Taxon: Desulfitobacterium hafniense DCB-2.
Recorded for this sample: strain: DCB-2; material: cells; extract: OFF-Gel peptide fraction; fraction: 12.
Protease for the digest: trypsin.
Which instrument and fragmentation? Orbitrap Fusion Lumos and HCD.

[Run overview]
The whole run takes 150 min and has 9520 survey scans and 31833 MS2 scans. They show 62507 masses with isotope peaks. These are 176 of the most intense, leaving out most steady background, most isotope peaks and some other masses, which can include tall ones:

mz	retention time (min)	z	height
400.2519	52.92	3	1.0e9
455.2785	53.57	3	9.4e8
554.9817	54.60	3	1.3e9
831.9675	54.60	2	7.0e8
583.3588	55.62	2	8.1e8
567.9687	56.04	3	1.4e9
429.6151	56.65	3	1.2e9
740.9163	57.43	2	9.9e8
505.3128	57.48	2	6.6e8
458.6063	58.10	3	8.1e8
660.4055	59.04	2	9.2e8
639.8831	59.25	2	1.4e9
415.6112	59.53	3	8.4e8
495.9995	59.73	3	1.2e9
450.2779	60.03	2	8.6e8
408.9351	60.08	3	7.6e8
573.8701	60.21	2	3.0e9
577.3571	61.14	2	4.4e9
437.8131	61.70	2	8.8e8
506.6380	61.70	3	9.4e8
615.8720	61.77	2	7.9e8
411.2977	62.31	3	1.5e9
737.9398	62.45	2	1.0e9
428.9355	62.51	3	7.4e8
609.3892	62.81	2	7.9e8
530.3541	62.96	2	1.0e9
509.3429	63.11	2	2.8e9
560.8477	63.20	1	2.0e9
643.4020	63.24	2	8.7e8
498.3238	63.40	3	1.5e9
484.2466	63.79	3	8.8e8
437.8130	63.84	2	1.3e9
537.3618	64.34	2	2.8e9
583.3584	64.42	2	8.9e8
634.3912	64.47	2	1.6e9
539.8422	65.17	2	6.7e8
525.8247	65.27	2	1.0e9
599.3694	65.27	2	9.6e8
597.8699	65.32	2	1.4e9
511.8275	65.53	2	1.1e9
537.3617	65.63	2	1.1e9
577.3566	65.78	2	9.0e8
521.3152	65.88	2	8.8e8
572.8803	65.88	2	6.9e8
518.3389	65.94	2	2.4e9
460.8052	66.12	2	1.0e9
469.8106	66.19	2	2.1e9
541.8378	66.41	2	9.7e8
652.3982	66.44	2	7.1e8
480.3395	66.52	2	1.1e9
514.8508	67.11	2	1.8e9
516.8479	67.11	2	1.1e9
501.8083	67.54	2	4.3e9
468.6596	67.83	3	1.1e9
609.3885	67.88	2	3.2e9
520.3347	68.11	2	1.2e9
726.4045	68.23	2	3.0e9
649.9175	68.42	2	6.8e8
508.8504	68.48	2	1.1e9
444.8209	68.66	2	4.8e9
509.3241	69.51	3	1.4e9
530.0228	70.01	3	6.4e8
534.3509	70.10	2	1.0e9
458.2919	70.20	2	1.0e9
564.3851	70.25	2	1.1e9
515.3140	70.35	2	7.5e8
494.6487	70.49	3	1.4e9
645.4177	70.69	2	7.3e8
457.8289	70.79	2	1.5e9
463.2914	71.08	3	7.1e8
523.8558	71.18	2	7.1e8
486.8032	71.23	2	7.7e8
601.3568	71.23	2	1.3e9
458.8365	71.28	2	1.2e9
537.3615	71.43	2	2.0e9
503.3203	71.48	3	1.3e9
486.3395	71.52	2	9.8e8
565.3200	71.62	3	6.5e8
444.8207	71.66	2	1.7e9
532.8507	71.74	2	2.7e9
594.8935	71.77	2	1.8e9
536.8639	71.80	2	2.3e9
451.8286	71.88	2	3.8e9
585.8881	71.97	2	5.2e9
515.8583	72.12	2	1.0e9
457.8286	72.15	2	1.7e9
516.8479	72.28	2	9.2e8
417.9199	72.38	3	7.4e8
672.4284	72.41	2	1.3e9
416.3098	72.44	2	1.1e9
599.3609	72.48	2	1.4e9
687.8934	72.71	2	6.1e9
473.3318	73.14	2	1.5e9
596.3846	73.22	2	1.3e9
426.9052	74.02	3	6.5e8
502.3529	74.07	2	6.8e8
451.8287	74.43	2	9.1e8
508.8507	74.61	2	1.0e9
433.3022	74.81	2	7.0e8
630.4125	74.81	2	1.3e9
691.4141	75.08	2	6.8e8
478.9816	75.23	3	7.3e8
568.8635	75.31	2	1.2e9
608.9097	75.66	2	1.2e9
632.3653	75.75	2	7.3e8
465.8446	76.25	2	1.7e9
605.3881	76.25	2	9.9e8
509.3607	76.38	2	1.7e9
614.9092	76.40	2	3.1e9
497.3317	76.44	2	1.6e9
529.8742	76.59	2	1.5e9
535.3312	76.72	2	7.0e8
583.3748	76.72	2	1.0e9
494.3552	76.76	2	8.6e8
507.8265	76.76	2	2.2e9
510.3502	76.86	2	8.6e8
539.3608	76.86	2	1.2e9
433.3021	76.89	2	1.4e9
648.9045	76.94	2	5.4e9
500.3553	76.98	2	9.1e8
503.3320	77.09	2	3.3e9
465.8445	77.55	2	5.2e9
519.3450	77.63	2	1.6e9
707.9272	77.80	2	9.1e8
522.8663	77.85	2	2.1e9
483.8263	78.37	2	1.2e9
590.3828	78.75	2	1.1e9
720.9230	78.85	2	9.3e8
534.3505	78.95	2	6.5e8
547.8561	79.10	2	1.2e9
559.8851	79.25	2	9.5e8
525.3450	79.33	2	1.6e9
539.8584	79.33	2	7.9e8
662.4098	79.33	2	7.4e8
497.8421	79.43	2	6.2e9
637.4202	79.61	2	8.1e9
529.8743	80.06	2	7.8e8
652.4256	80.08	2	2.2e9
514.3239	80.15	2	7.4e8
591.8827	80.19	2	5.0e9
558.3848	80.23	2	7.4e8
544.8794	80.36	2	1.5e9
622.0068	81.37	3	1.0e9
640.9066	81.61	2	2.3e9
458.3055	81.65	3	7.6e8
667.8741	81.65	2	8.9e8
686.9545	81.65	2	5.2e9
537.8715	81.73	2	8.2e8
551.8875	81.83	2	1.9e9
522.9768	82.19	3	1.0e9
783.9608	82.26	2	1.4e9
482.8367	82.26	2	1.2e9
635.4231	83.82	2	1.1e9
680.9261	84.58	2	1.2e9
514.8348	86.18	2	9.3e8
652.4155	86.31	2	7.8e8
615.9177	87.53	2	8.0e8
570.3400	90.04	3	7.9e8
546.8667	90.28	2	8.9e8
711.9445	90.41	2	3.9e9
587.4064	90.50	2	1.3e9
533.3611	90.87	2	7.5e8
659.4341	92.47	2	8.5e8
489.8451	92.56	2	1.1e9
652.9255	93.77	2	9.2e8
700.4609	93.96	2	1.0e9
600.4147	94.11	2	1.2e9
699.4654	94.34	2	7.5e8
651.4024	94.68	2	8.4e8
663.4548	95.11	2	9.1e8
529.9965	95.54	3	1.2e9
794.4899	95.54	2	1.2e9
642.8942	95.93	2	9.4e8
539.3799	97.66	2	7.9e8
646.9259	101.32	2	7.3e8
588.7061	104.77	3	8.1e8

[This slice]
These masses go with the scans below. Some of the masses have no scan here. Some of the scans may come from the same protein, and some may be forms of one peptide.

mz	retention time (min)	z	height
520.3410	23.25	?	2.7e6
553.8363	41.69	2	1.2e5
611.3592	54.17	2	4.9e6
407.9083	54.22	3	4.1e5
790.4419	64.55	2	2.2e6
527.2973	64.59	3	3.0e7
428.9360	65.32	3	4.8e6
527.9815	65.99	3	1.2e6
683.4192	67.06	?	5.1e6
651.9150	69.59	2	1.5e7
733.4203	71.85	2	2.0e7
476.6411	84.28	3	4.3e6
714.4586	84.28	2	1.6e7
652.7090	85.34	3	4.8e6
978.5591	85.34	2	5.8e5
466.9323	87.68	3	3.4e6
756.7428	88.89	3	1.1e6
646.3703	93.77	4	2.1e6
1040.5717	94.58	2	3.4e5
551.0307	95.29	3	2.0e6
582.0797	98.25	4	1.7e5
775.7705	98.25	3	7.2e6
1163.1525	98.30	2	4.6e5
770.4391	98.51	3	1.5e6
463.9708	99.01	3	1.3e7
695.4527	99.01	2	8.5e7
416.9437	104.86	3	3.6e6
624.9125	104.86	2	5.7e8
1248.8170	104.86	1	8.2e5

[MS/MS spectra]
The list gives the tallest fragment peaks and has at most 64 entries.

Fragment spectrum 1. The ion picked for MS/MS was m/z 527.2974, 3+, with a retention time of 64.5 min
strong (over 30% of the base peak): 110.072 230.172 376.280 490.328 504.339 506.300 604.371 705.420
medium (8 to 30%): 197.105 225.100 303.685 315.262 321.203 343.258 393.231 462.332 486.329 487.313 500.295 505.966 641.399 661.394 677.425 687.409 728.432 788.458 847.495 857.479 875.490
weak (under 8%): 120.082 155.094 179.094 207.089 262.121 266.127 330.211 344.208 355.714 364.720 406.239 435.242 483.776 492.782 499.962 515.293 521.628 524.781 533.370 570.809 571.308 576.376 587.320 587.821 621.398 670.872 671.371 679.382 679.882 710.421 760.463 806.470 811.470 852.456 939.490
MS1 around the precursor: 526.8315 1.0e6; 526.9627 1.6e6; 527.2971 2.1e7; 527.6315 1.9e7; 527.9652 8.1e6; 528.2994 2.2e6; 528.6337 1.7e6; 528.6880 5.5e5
Matches:
1. [TMT6plex]-LFNTM[Oxidation]SHQK[TMT6plex] (99%)
Protein: Cysteine--tRNA ligase (cysS, B8G1U2)
Peak identities: 110.072 -> imm H, 120.082 -> imm F, 197.105 -> internal-SH-CO, 207.089 -> internal-SH-H2O, 225.100 -> internal-SH, 230.172 -> whole tag, 262.121 -> internal-FN, 266.127 -> internal-HQ, 315.262 -> a1, 321.203 -> y3++, 343.258 -> b1, 355.714 -> y4-H2O++, 364.720 -> y4++, 376.280 -> y1, 462.332 -> a2, 486.329 -> y2-H2O, 487.313 -> y2-NH3, 490.328 -> b2, 504.339 -> y2, 505.966 -> precursor-CH4SO+++, 521.628 -> precursor-NH3+++, 576.376 -> a3, 604.371 -> b3, 641.399 -> y3, 677.425 -> a4, 687.409 -> b4-H2O, 705.420 -> b4, 710.421 -> y4-H2O, 728.432 -> y4, 788.458 -> b5-CH4SO, 811.470 -> y5-CH4SO, 852.456 -> b5, 875.490 -> b6-CH4SO, 939.490 -> b6

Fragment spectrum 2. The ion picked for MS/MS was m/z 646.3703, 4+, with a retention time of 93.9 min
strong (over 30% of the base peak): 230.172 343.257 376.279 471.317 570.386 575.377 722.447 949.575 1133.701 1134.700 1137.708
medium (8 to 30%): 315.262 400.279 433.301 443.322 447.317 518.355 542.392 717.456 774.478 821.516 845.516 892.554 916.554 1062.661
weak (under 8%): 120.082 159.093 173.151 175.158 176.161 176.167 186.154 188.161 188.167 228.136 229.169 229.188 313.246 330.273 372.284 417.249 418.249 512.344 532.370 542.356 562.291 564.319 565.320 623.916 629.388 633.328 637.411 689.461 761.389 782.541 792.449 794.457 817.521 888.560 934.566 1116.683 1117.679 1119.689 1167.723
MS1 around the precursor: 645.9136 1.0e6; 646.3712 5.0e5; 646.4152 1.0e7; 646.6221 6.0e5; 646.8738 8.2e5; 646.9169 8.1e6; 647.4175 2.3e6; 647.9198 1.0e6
Matches:
1. [TMT6plex]-M[Oxidation]AGGAQM[Oxidation]FSFPGK[TMT6plex]PPVLK[TMT6plex] (90%)
Protein: Probable chemoreceptor glutamine deamidase CheD (cheD, B8FTP6)
Peak identities: 120.082 -> imm F, 230.172 -> whole tag, 376.279 -> y1, 562.291 -> b4, 633.328 -> b5, 761.389 -> b6, 782.541 -> y5
Another precursor seems to contribute: [TMT6plex]-LGAVFGAAK[TMT6plex] (2+, m/z 646.42): 400.279 -> b2, 447.317 -> y2, 471.317 -> b3, 518.355 -> y3, 570.386 -> b4, 575.377 -> y4, 717.456 -> b5, 722.447 -> y5, 774.478 -> b6, 821.516 -> y6, 845.516 -> b7, 892.554 -> y7, 916.554 -> b8, 949.575 -> y8

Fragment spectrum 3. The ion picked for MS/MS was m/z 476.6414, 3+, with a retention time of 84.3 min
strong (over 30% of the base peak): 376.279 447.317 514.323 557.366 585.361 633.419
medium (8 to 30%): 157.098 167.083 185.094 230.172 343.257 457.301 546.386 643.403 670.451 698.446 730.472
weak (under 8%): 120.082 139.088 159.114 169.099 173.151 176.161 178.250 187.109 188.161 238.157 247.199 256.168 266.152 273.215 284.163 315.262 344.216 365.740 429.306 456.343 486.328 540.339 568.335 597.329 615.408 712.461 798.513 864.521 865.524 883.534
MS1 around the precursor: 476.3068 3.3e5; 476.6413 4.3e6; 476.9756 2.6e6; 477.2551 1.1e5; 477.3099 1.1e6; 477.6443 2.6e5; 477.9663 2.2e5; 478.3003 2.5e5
Matches:
1. [TMT6plex]-INGAIPSVAK[TMT6plex] (99%)
Protein: Dihydropteroate synthase DHPS (Dhaf_4612, B8FXL2)
Peak identities: 157.098 -> internal-PS-CO, 159.114 -> internal-SV-CO, 167.083 -> internal-PS-H2O, 169.099 -> internal-SV-H2O, 185.094 -> internal-PS, 187.109 -> internal-SV, 230.172 -> whole tag, 266.152 -> internal-PSV-H2O, 284.163 -> internal-PSV, 315.262 -> a1, 343.257 -> b1, 365.740 -> y5++, 376.279 -> y1, 429.306 -> a2, 447.317 -> y2, 457.301 -> b2, 486.328 -> a3, 514.323 -> b3, 546.386 -> y3, 557.366 -> a4, 568.335 -> b4-NH3, 585.361 -> b4, 615.408 -> y4-H2O, 633.419 -> y4, 670.451 -> a5, 698.446 -> b5, 712.461 -> y5-H2O, 730.472 -> y5, 864.521 -> b7-H2O

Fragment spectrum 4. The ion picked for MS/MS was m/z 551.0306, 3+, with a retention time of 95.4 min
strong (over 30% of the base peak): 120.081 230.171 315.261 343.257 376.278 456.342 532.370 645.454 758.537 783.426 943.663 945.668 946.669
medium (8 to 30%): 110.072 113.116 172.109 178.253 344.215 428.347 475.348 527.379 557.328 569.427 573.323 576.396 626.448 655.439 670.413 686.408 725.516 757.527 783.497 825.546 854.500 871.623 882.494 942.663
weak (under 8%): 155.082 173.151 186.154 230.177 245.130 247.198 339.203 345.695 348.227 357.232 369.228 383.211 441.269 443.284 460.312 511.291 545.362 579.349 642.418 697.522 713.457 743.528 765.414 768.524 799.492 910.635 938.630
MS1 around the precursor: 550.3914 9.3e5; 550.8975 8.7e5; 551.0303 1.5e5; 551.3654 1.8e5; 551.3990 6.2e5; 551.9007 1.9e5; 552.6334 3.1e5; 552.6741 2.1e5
Matches:
1. [TMT6plex]-LLAQIGLHTVK[TMT6plex] (99%)
Protein: ATP-dependent DNA helicase RecG (Dhaf_3834, B8FS62)
Peak identities: 110.072 -> imm H, 230.171 -> whole tag, 315.261 -> a1, 343.257 -> b1, 348.227 -> y4-H2O++, 357.232 -> y4++, 376.278 -> y1, 428.347 -> a2, 456.342 -> b2, 475.348 -> y2, 527.379 -> b3, 576.396 -> y3, 655.439 -> b4, 713.457 -> y4, 768.524 -> b5, 825.546 -> b6, 910.635 -> a7, 938.630 -> b7

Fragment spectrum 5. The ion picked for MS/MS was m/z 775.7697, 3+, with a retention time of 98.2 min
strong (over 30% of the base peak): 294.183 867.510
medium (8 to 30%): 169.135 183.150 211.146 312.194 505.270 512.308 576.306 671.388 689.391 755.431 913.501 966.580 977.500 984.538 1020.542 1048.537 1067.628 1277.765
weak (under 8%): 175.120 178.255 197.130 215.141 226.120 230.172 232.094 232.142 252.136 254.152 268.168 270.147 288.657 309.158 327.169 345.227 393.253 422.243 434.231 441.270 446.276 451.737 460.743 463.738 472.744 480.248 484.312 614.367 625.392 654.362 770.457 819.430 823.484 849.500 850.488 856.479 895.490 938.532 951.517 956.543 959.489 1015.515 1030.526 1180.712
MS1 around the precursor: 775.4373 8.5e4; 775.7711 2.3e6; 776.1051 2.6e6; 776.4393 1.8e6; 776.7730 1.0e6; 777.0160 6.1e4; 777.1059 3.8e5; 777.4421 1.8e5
Matches:
1. [TMT6plex]-GM[Dioxidation]AALNTGAPITVPVGPATLGR (85%)
Protein: ATP synthase subunit beta (atpD, B8FZ34)
Peak identities: 169.135 -> internal-VP-CO, 175.120 -> y1, 183.150 -> internal-PI-CO, 197.130 -> internal-VP, 211.146 -> internal-PI, 215.141 -> internal-IT, 226.120 -> internal-GAP, 230.172 -> whole tag, 232.142 -> y2, 252.136 -> internal-PAT-H2O, 254.152 -> internal-PVG, 270.147 -> internal-PAT, 294.183 -> internal-PIT-H2O, 312.194 -> internal-PIT, 327.169 -> internal-TGAP, 345.227 -> y3, 422.243 -> internal-PVGPA, 446.276 -> y4, 614.367 -> y6, 654.362 -> y7-NH3, 671.388 -> y7, 770.457 -> y8, 819.430 -> b6, 849.500 -> y9-H2O, 850.488 -> y9-NH3, 867.510 -> y9, 959.489 -> b8-H2O, 966.580 -> y10, 977.500 -> b8, 1020.542 -> a9, 1030.526 -> b9-H2O, 1048.537 -> b9, 1067.628 -> y11, 1180.712 -> y12, 1277.765 -> y13

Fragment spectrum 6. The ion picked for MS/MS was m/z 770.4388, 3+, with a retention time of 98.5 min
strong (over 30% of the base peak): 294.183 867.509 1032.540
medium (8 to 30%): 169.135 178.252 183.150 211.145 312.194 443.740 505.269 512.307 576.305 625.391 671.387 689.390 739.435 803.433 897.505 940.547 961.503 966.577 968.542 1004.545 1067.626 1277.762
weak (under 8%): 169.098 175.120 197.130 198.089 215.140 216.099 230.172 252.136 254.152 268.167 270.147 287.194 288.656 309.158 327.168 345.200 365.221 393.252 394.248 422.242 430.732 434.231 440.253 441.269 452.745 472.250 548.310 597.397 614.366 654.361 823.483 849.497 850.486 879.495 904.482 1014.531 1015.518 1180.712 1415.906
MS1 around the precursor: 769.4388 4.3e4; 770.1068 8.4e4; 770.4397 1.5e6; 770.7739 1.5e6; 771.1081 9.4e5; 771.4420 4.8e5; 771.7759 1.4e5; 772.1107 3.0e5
Relative to scan 5, the neutral mass is about 15.99 Da lighter. Shared peaks include that scan's y1, y6, y7, y9, y10, y11, y12 and y13. Moved by the same mass: scan 5's b6 to 803.433, b8 to 961.503, b9 to 1032.540.
Matches:
1. [TMT6plex]-GM[Oxidation]AALNTGAPITVPVGPATLGR (99%)
Protein: ATP synthase subunit beta (atpD, B8FZ34)
Peak identities: 169.098 -> internal-AP, 169.135 -> internal-VP-CO, 175.120 -> y1, 183.150 -> internal-PI-CO, 197.130 -> internal-VP, 198.089 -> internal-NT-H2O, 211.145 -> internal-PI, 215.140 -> internal-IT, 216.099 -> internal-NT, 230.172 -> whole tag, 252.136 -> internal-PAT-H2O, 254.152 -> internal-PVG, 270.147 -> internal-PAT, 287.194 -> b1, 294.183 -> internal-PIT-H2O, 312.194 -> internal-PIT, 327.168 -> internal-TGAP, 422.242 -> internal-PVGPA, 434.231 -> b2, 440.253 -> internal-PATLG, 441.269 -> b3-CH4SO, 505.269 -> b3, 512.307 -> b4-CH4SO, 548.310 -> a4, 576.305 -> b4, 614.366 -> y6, 625.391 -> b5-CH4SO, 654.361 -> y7-NH3, 671.387 -> y7, 689.390 -> b5, 739.435 -> b6-CH4SO, 803.433 -> b6, 849.497 -> y9-H2O, 850.486 -> y9-NH3, 867.509 -> y9, 897.505 -> b8-CH4SO, 904.482 -> b7, 961.503 -> b8, 966.577 -> y10, 968.542 -> b9-CH4SO, 1004.545 -> a9, 1014.531 -> b9-H2O, 1015.518 -> b9-NH3, 1032.540 -> b9, 1067.626 -> y11, 1180.712 -> y12, 1277.762 -> y13

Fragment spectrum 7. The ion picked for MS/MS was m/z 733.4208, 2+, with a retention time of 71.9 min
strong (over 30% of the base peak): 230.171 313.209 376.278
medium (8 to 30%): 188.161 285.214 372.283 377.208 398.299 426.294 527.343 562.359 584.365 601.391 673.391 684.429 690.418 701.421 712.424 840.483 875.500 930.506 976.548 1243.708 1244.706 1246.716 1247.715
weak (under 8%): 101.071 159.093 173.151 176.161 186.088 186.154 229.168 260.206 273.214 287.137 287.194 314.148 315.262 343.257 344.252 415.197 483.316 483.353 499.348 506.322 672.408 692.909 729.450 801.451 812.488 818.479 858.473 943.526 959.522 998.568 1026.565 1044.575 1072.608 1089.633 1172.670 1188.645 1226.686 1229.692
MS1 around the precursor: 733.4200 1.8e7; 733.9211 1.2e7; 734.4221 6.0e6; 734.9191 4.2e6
Matches:
1. [TMT6plex]-M[Oxidation]ITGQQWK[TMT6plex] (99%)
Protein: Dak phosphatase (Dhaf_3837, B8FS65)
Peak identities: 101.071 -> imm Q, 159.093 -> imm W, 230.171 -> whole tag, 287.137 -> internal-TGQ, 314.148 -> internal-GQQ, 376.278 -> y1, 377.208 -> b1, 415.197 -> internal-TGQQ, 426.294 -> b2-CH4SO, 527.343 -> b3-CH4SO, 562.359 -> y2, 584.365 -> b4-CH4SO, 672.408 -> y3-H2O, 673.391 -> y3-NH3, 690.418 -> y3, 701.421 -> precursor-CH4SO++, 712.424 -> b5-CH4SO, 801.451 -> y4-NH3, 818.479 -> y4, 840.483 -> b6-CH4SO, 858.473 -> y5-NH3, 875.500 -> y5, 959.522 -> y6-NH3, 976.548 -> y6, 1026.565 -> b7-CH4SO, 1072.608 -> y7-NH3, 1089.633 -> y7

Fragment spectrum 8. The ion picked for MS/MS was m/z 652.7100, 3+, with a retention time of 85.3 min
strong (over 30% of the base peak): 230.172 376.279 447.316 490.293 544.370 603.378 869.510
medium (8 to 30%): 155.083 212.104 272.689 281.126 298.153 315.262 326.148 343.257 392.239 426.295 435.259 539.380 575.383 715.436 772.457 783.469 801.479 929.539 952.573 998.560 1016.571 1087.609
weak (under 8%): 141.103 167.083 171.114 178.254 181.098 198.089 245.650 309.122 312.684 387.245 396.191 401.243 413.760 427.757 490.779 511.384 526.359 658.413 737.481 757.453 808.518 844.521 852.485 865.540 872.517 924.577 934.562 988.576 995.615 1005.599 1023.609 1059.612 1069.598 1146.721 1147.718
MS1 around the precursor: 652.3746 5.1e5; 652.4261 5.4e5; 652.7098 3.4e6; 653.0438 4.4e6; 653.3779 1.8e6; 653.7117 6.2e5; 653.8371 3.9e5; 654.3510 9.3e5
Matches:
1. [TMT6plex]-IM[Oxidation]LPTAGSAPGGNPAK[TMT6plex] (99%)
Protein: Probable chemoreceptor glutamine deamidase CheD (cheD, B8FTP6)
Peak identities: 155.083 -> internal-PG, 212.104 -> internal-NP, 230.172 -> whole tag, 272.689 -> y3++, 315.262 -> a1, 326.148 -> internal-PGGN, 343.257 -> b1, 376.279 -> y1, 426.295 -> b2-CH4SO, 435.259 -> y7++, 447.316 -> y2, 490.293 -> b2, 526.359 -> y3-H2O, 539.380 -> b3-CH4SO, 544.370 -> y3, 575.383 -> a3, 603.378 -> b3, 658.413 -> y4, 715.436 -> y5, 737.481 -> b5-CH4SO, 772.457 -> y6, 783.469 -> b5-H2O, 801.479 -> b5, 808.518 -> b6-CH4SO, 844.521 -> a6, 852.485 -> y7-NH3, 865.540 -> b7-CH4SO, 869.510 -> y7, 872.517 -> b6, 929.539 -> b7, 952.573 -> b8-CH4SO, 988.576 -> a8, 998.560 -> b8-H2O, 1016.571 -> b8, 1023.609 -> b9-CH4SO, 1059.612 -> a9, 1069.598 -> b9-H2O, 1087.609 -> b9

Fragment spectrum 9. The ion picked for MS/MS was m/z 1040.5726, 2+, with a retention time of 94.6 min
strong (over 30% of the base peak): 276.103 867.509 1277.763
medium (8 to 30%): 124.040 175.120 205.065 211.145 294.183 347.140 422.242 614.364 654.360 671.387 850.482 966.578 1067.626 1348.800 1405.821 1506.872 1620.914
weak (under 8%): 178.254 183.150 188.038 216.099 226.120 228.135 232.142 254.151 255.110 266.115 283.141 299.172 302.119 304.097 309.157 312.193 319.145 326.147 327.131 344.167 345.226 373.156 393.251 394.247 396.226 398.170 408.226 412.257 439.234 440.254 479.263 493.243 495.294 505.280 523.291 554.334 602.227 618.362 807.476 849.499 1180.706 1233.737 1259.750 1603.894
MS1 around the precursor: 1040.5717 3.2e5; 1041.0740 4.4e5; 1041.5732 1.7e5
Relative to scan 6, the neutral mass is about 229.16 Da lighter. Shared peaks include scan 6's y1, y6, y7, y9, y10, y11, y12 and y13. Moved by the same mass: scan 6's b2 to 205.065, b3 to 276.103, b4 to 347.140.
Matches:
1. GM[Oxidation]AALNTGAPITVPVGPATLGR (99%)
Protein: ATP synthase subunit beta (atpD, B8FZ34)
Peak identities: 175.120 -> y1, 183.150 -> internal-PI-CO, 205.065 -> b2, 211.145 -> internal-PI, 216.099 -> internal-NT, 226.120 -> internal-GAP, 228.135 -> internal-LN, 232.142 -> y2, 254.151 -> internal-PVG, 276.103 -> b3, 283.141 -> b4-CH4SO, 294.183 -> internal-PIT-H2O, 299.172 -> internal-ALN, 312.193 -> internal-PIT, 319.145 -> a4, 345.226 -> y3, 347.140 -> b4, 396.226 -> b5-CH4SO, 422.242 -> internal-PVGPA, 440.254 -> internal-PATLG, 523.291 -> internal-PVGPAT, 614.364 -> y6, 654.360 -> y7-NH3, 671.387 -> y7, 849.499 -> y9-H2O, 850.482 -> y9-NH3, 867.509 -> y9, 966.578 -> y10, 1067.626 -> y11, 1180.706 -> y12, 1259.750 -> y13-H2O, 1277.763 -> y13, 1348.800 -> y14, 1405.821 -> y15, 1506.872 -> y16, 1603.894 -> y17-NH3, 1620.914 -> y17

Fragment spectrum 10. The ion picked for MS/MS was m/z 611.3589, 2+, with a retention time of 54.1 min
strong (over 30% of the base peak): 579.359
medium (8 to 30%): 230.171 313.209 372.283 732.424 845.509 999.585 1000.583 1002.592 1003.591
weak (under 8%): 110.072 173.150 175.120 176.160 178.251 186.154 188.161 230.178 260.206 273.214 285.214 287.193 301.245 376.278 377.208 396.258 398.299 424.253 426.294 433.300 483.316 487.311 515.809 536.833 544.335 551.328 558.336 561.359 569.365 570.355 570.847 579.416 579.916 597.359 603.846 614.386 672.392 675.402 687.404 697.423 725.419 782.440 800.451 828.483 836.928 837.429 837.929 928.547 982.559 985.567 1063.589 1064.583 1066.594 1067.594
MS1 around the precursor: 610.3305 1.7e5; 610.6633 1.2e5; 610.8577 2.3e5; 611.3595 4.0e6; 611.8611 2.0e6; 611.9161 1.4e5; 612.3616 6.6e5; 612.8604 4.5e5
Matches:
1. [TMT6plex]-M[Oxidation]IGNQGK[TMT6plex] (90%)
Protein: ATP-dependent DNA helicase RecG (Dhaf_3834, B8FS62)
Peak identities: 230.171 -> whole tag, 376.278 -> y1, 377.208 -> b1, 426.294 -> b2-CH4SO, 433.300 -> y2, 483.316 -> b3-CH4SO, 544.335 -> y3-NH3, 561.359 -> y3, 579.359 -> precursor-CH4SO++, 597.359 -> b4-CH4SO, 675.402 -> y4, 725.419 -> b5-CH4SO, 732.424 -> y5, 782.440 -> b6-CH4SO, 828.483 -> y6-NH3, 845.509 -> y6

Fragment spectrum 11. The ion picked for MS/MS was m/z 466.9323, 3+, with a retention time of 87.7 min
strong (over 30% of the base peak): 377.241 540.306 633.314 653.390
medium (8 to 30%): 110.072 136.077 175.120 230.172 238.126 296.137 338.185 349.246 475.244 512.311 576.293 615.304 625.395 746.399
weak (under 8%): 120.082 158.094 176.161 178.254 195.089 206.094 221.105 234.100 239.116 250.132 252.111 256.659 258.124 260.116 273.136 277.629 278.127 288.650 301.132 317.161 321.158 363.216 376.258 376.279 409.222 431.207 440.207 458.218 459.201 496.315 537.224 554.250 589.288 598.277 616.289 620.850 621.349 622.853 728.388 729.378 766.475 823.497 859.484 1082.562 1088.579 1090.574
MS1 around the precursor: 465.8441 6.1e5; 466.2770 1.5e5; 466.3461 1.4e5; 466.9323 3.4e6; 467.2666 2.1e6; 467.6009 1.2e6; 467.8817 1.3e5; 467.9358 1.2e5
Matches:
1. [TMT6plex]-FYLLGTHYR (99%)
Protein: Cysteine--tRNA ligase (cysS, B8G1U2)
Peak identities: 110.072 -> imm H, 120.082 -> imm F, 136.077 -> imm Y, 158.094 -> y1-NH3, 175.120 -> y1, 221.105 -> internal-TH-H2O, 230.172 -> whole tag, 238.126 -> y3++, 239.116 -> internal-TH, 273.136 -> internal-HY-CO, 278.127 -> internal-GTH-H2O, 288.650 -> y4++, 296.137 -> internal-GTH, 301.132 -> internal-HY, 317.161 -> y5++, 321.158 -> y2-NH3, 338.185 -> y2, 349.246 -> a1, 377.241 -> b1, 409.222 -> internal-LGTH, 458.218 -> y3-NH3, 459.201 -> internal-GTHY, 475.244 -> y3, 512.311 -> a2, 540.306 -> b2, 576.293 -> y4, 615.304 -> y5-H2O, 616.289 -> y5-NH3, 625.395 -> a3, 633.314 -> y5, 653.390 -> b3, 728.388 -> y6-H2O, 729.378 -> y6-NH3, 746.399 -> y6, 766.475 -> b4, 823.497 -> b5, 859.484 -> y7

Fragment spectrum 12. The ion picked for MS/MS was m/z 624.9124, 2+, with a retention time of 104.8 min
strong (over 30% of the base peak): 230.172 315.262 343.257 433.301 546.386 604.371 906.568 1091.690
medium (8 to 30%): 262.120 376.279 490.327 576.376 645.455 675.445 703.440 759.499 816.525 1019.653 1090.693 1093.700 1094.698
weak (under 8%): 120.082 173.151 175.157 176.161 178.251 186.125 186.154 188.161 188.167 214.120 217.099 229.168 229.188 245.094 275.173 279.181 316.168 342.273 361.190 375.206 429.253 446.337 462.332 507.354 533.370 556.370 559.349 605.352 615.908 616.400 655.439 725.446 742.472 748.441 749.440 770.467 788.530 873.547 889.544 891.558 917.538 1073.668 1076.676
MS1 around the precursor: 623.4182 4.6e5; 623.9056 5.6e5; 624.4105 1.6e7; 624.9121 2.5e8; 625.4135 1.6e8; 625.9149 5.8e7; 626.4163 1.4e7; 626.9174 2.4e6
Matches:
1. [TMT6plex]-IFNVLGK[TMT6plex] (99%)
Protein: ATP synthase subunit beta (atpD, B8FZ34)
Peak identities: 120.082 -> imm F, 186.125 -> internal-NV-CO, 214.120 -> internal-NV, 230.172 -> whole tag, 262.120 -> internal-FN, 315.262 -> a1, 343.257 -> b1, 361.190 -> internal-FNV, 376.279 -> y1, 433.301 -> y2, 462.332 -> a2, 490.327 -> b2, 546.386 -> y3, 576.376 -> a3, 604.371 -> b3, 615.908 -> precursor-H2O++, 616.400 -> precursor-NH3++, 645.455 -> y4, 675.445 -> a4, 703.440 -> b4, 742.472 -> y5-NH3, 759.499 -> y5, 788.530 -> a5, 816.525 -> b5, 873.547 -> b6, 889.544 -> y6-NH3, 906.568 -> y6

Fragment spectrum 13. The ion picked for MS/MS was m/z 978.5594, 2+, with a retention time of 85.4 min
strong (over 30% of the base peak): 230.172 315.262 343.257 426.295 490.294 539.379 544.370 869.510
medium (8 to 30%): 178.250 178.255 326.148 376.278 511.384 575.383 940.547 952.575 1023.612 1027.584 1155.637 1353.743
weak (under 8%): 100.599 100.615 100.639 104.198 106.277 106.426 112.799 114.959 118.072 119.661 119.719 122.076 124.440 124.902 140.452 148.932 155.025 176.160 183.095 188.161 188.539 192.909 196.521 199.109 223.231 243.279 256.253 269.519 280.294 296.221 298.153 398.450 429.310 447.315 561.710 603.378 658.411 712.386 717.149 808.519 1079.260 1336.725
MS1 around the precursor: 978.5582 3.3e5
The same neutral mass as scan 8, in a different charge state and at about the same time. The peaks in common include that scan's b1, b2, b3, y1, y2, y3, y4 and y7.
Matches:
1. [TMT6plex]-IM[Oxidation]LPTAGSAPGGNPAK[TMT6plex] (99%)
Protein: Probable chemoreceptor glutamine deamidase CheD (cheD, B8FTP6)
Peak identities: 199.109 -> internal-PT, 230.172 -> whole tag, 315.262 -> a1, 326.148 -> internal-PGGN, 343.257 -> b1, 376.278 -> y1, 426.295 -> b2-CH4SO, 447.315 -> y2, 490.294 -> b2, 539.379 -> b3-CH4SO, 544.370 -> y3, 575.383 -> a3, 603.378 -> b3, 658.411 -> y4, 808.519 -> b6-CH4SO, 869.510 -> y7, 940.547 -> y8, 952.575 -> b8-CH4SO, 1023.612 -> b9-CH4SO, 1027.584 -> y9, 1155.637 -> y11, 1336.725 -> y13-NH3, 1353.743 -> y13

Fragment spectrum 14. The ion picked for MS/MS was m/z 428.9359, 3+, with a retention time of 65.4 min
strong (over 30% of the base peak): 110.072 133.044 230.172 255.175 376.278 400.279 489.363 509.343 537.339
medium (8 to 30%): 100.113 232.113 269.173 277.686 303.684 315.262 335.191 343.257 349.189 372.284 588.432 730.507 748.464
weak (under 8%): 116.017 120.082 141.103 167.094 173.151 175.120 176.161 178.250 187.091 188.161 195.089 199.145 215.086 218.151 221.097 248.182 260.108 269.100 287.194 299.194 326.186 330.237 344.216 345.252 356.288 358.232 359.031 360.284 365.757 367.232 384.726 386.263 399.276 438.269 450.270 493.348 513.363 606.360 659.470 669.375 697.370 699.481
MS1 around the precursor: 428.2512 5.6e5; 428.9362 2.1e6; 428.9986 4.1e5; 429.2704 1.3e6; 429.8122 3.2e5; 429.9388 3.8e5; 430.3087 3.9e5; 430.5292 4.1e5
Matches:
1. [TMT6plex]-IGHC[Carbamidomethyl]VLK[TMT6plex] (99%)
Protein: NADPH-dependent FMN reductase (Dhaf_1125, B8FZW1)
Peak identities: 110.072 -> imm H, 133.044 -> imm C(cam), 167.094 -> internal-GH-CO, 195.089 -> internal-GH, 230.172 -> whole tag, 232.113 -> internal-C[Carbamidomethyl]V-CO, 260.108 -> internal-C[Carbamidomethyl]V, 269.173 -> b3++, 315.262 -> a1, 343.257 -> b1, 349.189 -> b4++, 372.284 -> a2, 376.278 -> y1, 400.279 -> b2, 489.363 -> y2, 509.343 -> a3, 537.339 -> b3, 588.432 -> y3, 669.375 -> a4, 697.370 -> b4, 748.464 -> y4

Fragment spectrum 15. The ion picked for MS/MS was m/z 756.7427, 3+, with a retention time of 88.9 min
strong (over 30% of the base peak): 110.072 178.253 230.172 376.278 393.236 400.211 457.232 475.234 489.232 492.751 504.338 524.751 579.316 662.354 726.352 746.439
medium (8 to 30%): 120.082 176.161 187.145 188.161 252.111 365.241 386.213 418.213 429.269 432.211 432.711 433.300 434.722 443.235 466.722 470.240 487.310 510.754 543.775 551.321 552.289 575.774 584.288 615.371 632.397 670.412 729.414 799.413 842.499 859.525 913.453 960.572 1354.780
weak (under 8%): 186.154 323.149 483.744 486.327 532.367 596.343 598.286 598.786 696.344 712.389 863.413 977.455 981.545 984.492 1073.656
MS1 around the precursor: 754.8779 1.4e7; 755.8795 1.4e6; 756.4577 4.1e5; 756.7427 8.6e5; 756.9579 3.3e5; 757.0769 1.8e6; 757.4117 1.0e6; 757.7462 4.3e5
Matches:
1. [TMT6plex]-YWM[Oxidation]HNAFLTINQQK[TMT6plex] (99%)
Protein: Cysteine--tRNA ligase (cysS, B8G1U2)
Peak identities: 110.072 -> imm H, 120.082 -> imm F, 230.172 -> whole tag, 252.111 -> internal-HN, 323.149 -> internal-HNA, 365.241 -> a1, 376.278 -> y1, 393.236 -> b1, 432.211 -> b4++, 432.711 -> b4++ iso1, 486.327 -> y2-H2O, 487.310 -> y2-NH3, 489.232 -> b5++, 504.338 -> y2, 524.751 -> b6++, 551.321 -> a2, 579.316 -> b2, 598.286 -> b7++, 598.786 -> b7++ iso1, 615.371 -> y3-NH3, 632.397 -> y3, 662.354 -> b3-CH4SO, 696.344 -> b9-H2O++, 726.352 -> b3, 729.414 -> y4-NH3, 746.439 -> y4, 799.413 -> b4-CH4SO, 842.499 -> y5-NH3, 859.525 -> y5, 863.413 -> b4, 913.453 -> b5-CH4SO, 960.572 -> y6, 977.455 -> b5, 984.492 -> b6-CH4SO, 1073.656 -> y7

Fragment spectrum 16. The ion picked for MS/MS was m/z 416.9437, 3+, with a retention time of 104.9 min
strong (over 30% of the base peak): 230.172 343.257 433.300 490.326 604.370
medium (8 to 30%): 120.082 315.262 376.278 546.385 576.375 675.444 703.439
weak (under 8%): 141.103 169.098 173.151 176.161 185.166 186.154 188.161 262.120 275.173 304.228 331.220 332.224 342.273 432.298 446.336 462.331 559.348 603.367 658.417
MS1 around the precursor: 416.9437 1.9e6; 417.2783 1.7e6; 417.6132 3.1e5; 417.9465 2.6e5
Same neutral mass as scan 12, in a different charge state and at about the same time. Recurring here: scan 12's b1, b2, b3, b4, y1, y2 and y3.
Matches:
1. [TMT6plex]-IFNVLGK[TMT6plex] (99%)
Protein: ATP synthase subunit beta (atpD, B8FZ34)
Peak identities: 120.082 -> imm F, 230.172 -> whole tag, 262.120 -> internal-FN, 315.262 -> a1, 343.257 -> b1, 376.278 -> y1, 433.300 -> y2, 462.331 -> a2, 490.326 -> b2, 546.385 -> y3, 576.375 -> a3, 604.370 -> b3, 675.444 -> a4, 703.439 -> b4

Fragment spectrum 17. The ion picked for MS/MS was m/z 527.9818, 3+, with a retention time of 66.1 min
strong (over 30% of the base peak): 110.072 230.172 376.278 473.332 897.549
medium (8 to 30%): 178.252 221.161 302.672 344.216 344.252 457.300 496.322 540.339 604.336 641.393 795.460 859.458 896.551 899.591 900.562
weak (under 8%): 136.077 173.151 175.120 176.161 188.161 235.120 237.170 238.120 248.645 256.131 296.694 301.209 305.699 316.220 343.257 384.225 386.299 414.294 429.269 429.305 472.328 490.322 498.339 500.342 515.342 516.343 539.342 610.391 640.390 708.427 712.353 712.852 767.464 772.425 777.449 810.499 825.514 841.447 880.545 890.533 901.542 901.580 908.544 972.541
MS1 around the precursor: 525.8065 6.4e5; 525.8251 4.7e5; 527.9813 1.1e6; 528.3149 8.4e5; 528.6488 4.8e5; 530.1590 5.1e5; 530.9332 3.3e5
Matches:
1. [TMT6plex]-NLM[Oxidation]PASIHPK[TMT6plex] (99%)
Protein: Cysteine--tRNA ligase (cysS, B8G1U2)
Peak identities: 110.072 -> imm H, 230.172 -> whole tag, 235.120 -> internal-HP, 237.170 -> y2++, 238.120 -> internal-PAS-H2O, 256.131 -> internal-PAS, 305.699 -> y3++, 316.220 -> a1, 344.216 -> b1, 376.278 -> y1, 429.305 -> a2, 457.300 -> b2, 473.332 -> y2, 540.339 -> b3-CH4SO, 604.336 -> b3, 610.391 -> y3, 708.427 -> b5-CH4SO, 772.425 -> b5, 795.460 -> b6-CH4SO, 841.447 -> b6-H2O, 859.458 -> b6, 908.544 -> b7-CH4SO, 972.541 -> b7

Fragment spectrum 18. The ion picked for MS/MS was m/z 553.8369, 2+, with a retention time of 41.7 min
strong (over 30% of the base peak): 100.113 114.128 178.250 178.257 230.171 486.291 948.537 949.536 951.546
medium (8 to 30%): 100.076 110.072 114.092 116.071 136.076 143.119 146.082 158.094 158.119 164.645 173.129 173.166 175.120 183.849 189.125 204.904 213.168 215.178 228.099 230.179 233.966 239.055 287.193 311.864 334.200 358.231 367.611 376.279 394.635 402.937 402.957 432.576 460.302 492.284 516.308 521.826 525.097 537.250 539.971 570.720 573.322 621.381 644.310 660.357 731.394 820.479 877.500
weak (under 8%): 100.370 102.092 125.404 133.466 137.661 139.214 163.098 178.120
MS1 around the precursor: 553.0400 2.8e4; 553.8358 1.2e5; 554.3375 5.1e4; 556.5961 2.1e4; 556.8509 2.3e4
Matches:
1. [TMT6plex]-GAQSSAK[TMT6plex] (90%)
Protein: Dak phosphatase (Dhaf_3837, B8FS65)
Peak identities: 230.171 -> whole tag, 287.193 -> b1, 358.231 -> b2, 376.279 -> y1, 486.291 -> b3, 573.322 -> b4, 621.381 -> y4, 660.357 -> b5, 731.394 -> b6, 820.479 -> y6

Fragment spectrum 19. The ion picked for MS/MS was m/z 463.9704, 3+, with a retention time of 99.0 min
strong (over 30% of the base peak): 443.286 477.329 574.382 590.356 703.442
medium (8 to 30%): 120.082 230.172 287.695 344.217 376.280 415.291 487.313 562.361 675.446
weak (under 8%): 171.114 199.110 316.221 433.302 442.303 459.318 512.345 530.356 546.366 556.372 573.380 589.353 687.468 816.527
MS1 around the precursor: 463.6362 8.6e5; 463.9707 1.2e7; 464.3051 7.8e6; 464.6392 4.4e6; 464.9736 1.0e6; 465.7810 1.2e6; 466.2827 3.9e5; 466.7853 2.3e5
Matches:
1. [TMT6plex]-NVFIIPTK[TMT6plex] (99%)
Protein: Dak phosphatase (Dhaf_3837, B8FS65)
Peak identities: 120.082 -> imm F, 171.114 -> internal-PT-CO, 199.110 -> internal-PT, 230.172 -> whole tag, 287.695 -> y3++, 316.221 -> a1, 344.217 -> b1, 376.280 -> y1, 415.291 -> a2, 443.286 -> b2, 459.318 -> y2-H2O, 477.329 -> y2, 556.372 -> y3-H2O, 562.361 -> a3, 574.382 -> y3, 590.356 -> b3, 675.446 -> a4, 687.468 -> y4, 703.442 -> b4, 816.527 -> b5

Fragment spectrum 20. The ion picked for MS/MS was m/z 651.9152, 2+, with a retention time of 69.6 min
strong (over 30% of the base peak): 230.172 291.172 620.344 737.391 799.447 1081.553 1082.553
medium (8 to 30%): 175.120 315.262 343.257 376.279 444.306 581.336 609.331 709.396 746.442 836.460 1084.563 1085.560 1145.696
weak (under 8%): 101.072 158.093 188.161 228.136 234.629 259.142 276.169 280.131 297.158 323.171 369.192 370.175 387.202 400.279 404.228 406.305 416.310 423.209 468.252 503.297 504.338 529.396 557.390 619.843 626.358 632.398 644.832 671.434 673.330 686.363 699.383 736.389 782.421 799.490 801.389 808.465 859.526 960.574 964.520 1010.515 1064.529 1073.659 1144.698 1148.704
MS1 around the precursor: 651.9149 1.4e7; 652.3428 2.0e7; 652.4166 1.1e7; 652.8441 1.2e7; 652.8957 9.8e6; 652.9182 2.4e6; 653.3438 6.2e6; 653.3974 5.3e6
Relative to scan 15, the neutral mass is about 965.39 Da lighter. Shared peaks include scan 15's y1, y2, y3, y4, y5 and y6.
Matches:
1. [TMT6plex]-LTINQQK[TMT6plex] (85%)
Protein: Cysteine--tRNA ligase (cysS, B8G1U2)
Peak identities: 101.072 -> imm Q, 230.172 -> whole tag, 315.262 -> a1, 343.257 -> b1, 376.279 -> y1, 416.310 -> a2, 444.306 -> b2, 504.338 -> y2, 529.396 -> a3, 557.390 -> b3, 632.398 -> y3, 671.434 -> b4, 746.442 -> y4, 799.490 -> b5, 859.526 -> y5, 960.574 -> y6

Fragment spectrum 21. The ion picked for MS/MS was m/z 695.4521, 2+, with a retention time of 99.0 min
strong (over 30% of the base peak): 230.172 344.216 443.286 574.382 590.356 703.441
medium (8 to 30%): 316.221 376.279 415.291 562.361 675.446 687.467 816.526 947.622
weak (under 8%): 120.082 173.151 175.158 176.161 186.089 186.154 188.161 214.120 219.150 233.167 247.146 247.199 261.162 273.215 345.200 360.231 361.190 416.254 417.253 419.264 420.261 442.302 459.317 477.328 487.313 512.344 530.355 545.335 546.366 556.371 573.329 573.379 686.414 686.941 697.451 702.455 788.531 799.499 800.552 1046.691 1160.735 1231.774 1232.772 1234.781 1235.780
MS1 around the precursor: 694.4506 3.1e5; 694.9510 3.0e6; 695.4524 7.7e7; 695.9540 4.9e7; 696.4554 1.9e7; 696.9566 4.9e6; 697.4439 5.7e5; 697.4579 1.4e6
The same neutral mass as scan 19, in a different charge state and at about the same time. Shared peaks include that scan's b2, b3, b4, b5, y1, y2, y3 and y4.
Matches:
1. [TMT6plex]-NVFIIPTK[TMT6plex] (99%)
Protein: Dak phosphatase (Dhaf_3837, B8FS65)
Peak identities: 120.082 -> imm F, 219.150 -> internal-VF-CO, 230.172 -> whole tag, 233.167 -> internal-FI-CO, 247.146 -> internal-VF, 261.162 -> internal-FI, 316.221 -> a1, 344.216 -> b1, 360.231 -> internal-VFI, 376.279 -> y1, 415.291 -> a2, 443.286 -> b2, 459.317 -> y2-H2O, 477.328 -> y2, 556.371 -> y3-H2O, 562.361 -> a3, 573.329 -> b3-NH3, 574.382 -> y3, 590.356 -> b3, 675.446 -> a4, 686.414 -> b4-NH3, 686.941 -> precursor-NH3++, 687.467 -> y4, 703.441 -> b4, 788.531 -> a5, 799.499 -> b5-NH3, 800.552 -> y5, 816.526 -> b5, 947.622 -> y6, 1046.691 -> y7

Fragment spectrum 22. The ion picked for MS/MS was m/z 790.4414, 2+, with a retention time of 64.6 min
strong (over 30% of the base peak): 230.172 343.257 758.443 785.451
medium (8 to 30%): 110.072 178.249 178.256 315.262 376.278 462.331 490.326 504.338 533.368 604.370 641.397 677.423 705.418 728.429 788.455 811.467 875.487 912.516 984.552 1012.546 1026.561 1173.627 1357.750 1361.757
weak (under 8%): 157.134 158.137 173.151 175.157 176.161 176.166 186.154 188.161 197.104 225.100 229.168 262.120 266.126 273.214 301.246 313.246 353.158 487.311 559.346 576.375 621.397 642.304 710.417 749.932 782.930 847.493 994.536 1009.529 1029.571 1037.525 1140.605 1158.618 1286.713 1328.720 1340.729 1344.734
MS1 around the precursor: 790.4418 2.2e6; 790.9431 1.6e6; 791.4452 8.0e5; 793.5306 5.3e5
The same neutral mass as scan 1, in a different charge state and at about the same time. The peaks in common include that scan's b1, b2, b3, b4, y1, y2, y3 and y4.
Matches:
1. [TMT6plex]-LFNTM[Oxidation]SHQK[TMT6plex] (99%)
Protein: Cysteine--tRNA ligase (cysS, B8G1U2)
Peak identities: 110.072 -> imm H, 230.172 -> whole tag, 315.262 -> a1, 343.257 -> b1, 353.158 -> internal-SHQ, 376.278 -> y1, 462.331 -> a2, 487.311 -> y2-NH3, 490.326 -> b2, 504.338 -> y2, 576.375 -> a3, 604.370 -> b3, 641.397 -> y3, 677.423 -> a4, 705.418 -> b4, 710.417 -> y4-H2O, 728.429 -> y4, 758.443 -> precursor-CH4SO++, 788.455 -> b5-CH4SO, 811.467 -> y5-CH4SO, 875.487 -> b6-CH4SO, 912.516 -> y6-CH4SO, 1012.546 -> b7-CH4SO, 1026.561 -> y7-CH4SO, 1140.605 -> b8-CH4SO, 1173.627 -> y8-CH4SO

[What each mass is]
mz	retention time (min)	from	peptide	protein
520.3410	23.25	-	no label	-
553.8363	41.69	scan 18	[TMT6plex]-GAQSSAK[TMT6plex]	Dak phosphatase (B8FS65)
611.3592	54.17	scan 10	[TMT6plex]-M[Oxidation]IGNQGK[TMT6plex]	ATP-dependent DNA helicase RecG (B8FS62)
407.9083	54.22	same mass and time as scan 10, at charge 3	[TMT6plex]-M[Oxidation]IGNQGK[TMT6plex]	ATP-dependent DNA helicase RecG (B8FS62)
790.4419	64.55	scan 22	[TMT6plex]-LFNTM[Oxidation]SHQK[TMT6plex]	cysS
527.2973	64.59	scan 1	[TMT6plex]-LFNTM[Oxidation]SHQK[TMT6plex]	cysS
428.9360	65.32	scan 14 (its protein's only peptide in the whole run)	[TMT6plex]-IGHC[Carbamidomethyl]VLK[TMT6plex]	NADPH-dependent FMN reductase (B8FZW1) (rests on one peptide)
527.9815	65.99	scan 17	[TMT6plex]-NLM[Oxidation]PASIHPK[TMT6plex]	cysS
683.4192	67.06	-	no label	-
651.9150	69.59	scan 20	[TMT6plex]-LTINQQK[TMT6plex]	cysS
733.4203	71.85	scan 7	[TMT6plex]-M[Oxidation]ITGQQWK[TMT6plex]	Dak phosphatase (B8FS65)
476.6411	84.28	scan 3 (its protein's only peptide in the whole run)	[TMT6plex]-INGAIPSVAK[TMT6plex]	Dihydropteroate synthase DHPS (B8FXL2) (rests on one peptide)
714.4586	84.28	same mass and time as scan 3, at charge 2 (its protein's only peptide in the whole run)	[TMT6plex]-INGAIPSVAK[TMT6plex]	Dihydropteroate synthase DHPS (B8FXL2) (rests on one peptide)
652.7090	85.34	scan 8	[TMT6plex]-IM[Oxidation]LPTAGSAPGGNPAK[TMT6plex]	cheD
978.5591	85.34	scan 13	[TMT6plex]-IM[Oxidation]LPTAGSAPGGNPAK[TMT6plex]	cheD
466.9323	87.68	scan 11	[TMT6plex]-FYLLGTHYR	cysS
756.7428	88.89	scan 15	[TMT6plex]-YWM[Oxidation]HNAFLTINQQK[TMT6plex]	cysS
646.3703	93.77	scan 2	[TMT6plex]-M[Oxidation]AGGAQM[Oxidation]FSFPGK[TMT6plex]PPVLK[TMT6plex]	cheD
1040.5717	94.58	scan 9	GM[Oxidation]AALNTGAPITVPVGPATLGR	atpD
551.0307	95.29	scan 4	[TMT6plex]-LLAQIGLHTVK[TMT6plex]	ATP-dependent DNA helicase RecG (B8FS62)
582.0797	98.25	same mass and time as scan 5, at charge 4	[TMT6plex]-GM[Dioxidation]AALNTGAPITVPVGPATLGR	atpD
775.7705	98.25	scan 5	[TMT6plex]-GM[Dioxidation]AALNTGAPITVPVGPATLGR	atpD
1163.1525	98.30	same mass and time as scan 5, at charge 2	[TMT6plex]-GM[Dioxidation]AALNTGAPITVPVGPATLGR	atpD
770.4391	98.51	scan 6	[TMT6plex]-GM[Oxidation]AALNTGAPITVPVGPATLGR	atpD
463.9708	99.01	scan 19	[TMT6plex]-NVFIIPTK[TMT6plex]	Dak phosphatase (B8FS65)
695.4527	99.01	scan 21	[TMT6plex]-NVFIIPTK[TMT6plex]	Dak phosphatase (B8FS65)
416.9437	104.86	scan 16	[TMT6plex]-IFNVLGK[TMT6plex]	atpD
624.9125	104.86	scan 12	[TMT6plex]-IFNVLGK[TMT6plex]	atpD
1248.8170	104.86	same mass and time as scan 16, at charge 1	[TMT6plex]-IFNVLGK[TMT6plex]	atpD

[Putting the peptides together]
- Scans 1, 11, 15, 17, 20 and 22: 5 peptides of Cysteine--tRNA ligase (cysS, B8G1U2). These scans cover residues 5-13, 105-114, 254-267 and 292-300 of its 477 residues.
- Scans 2, 8 and 13: 2 peptides of Probable chemoreceptor glutamine deamidase CheD (cheD, B8FTP6). These scans cover residues 47-62 and 89-106 of its 160 residues.
- Scans 4 and 10: 2 peptides of ATP-dependent DNA helicase RecG (Dhaf_3834, B8FS62). These scans cover residues 1-7 and 158-168 of its 805 residues.
- Scans 5, 6, 9, 12 and 16: 2 peptides of ATP synthase subunit beta (atpD, B8FZ34). These scans cover residues 68-96 of its 465 residues.
- Scans 7, 18, 19 and 21: 3 peptides of Dak phosphatase (Dhaf_3837, B8FS65). These scans cover residues 8-15, 146-152 and 417-424 of its 560 residues.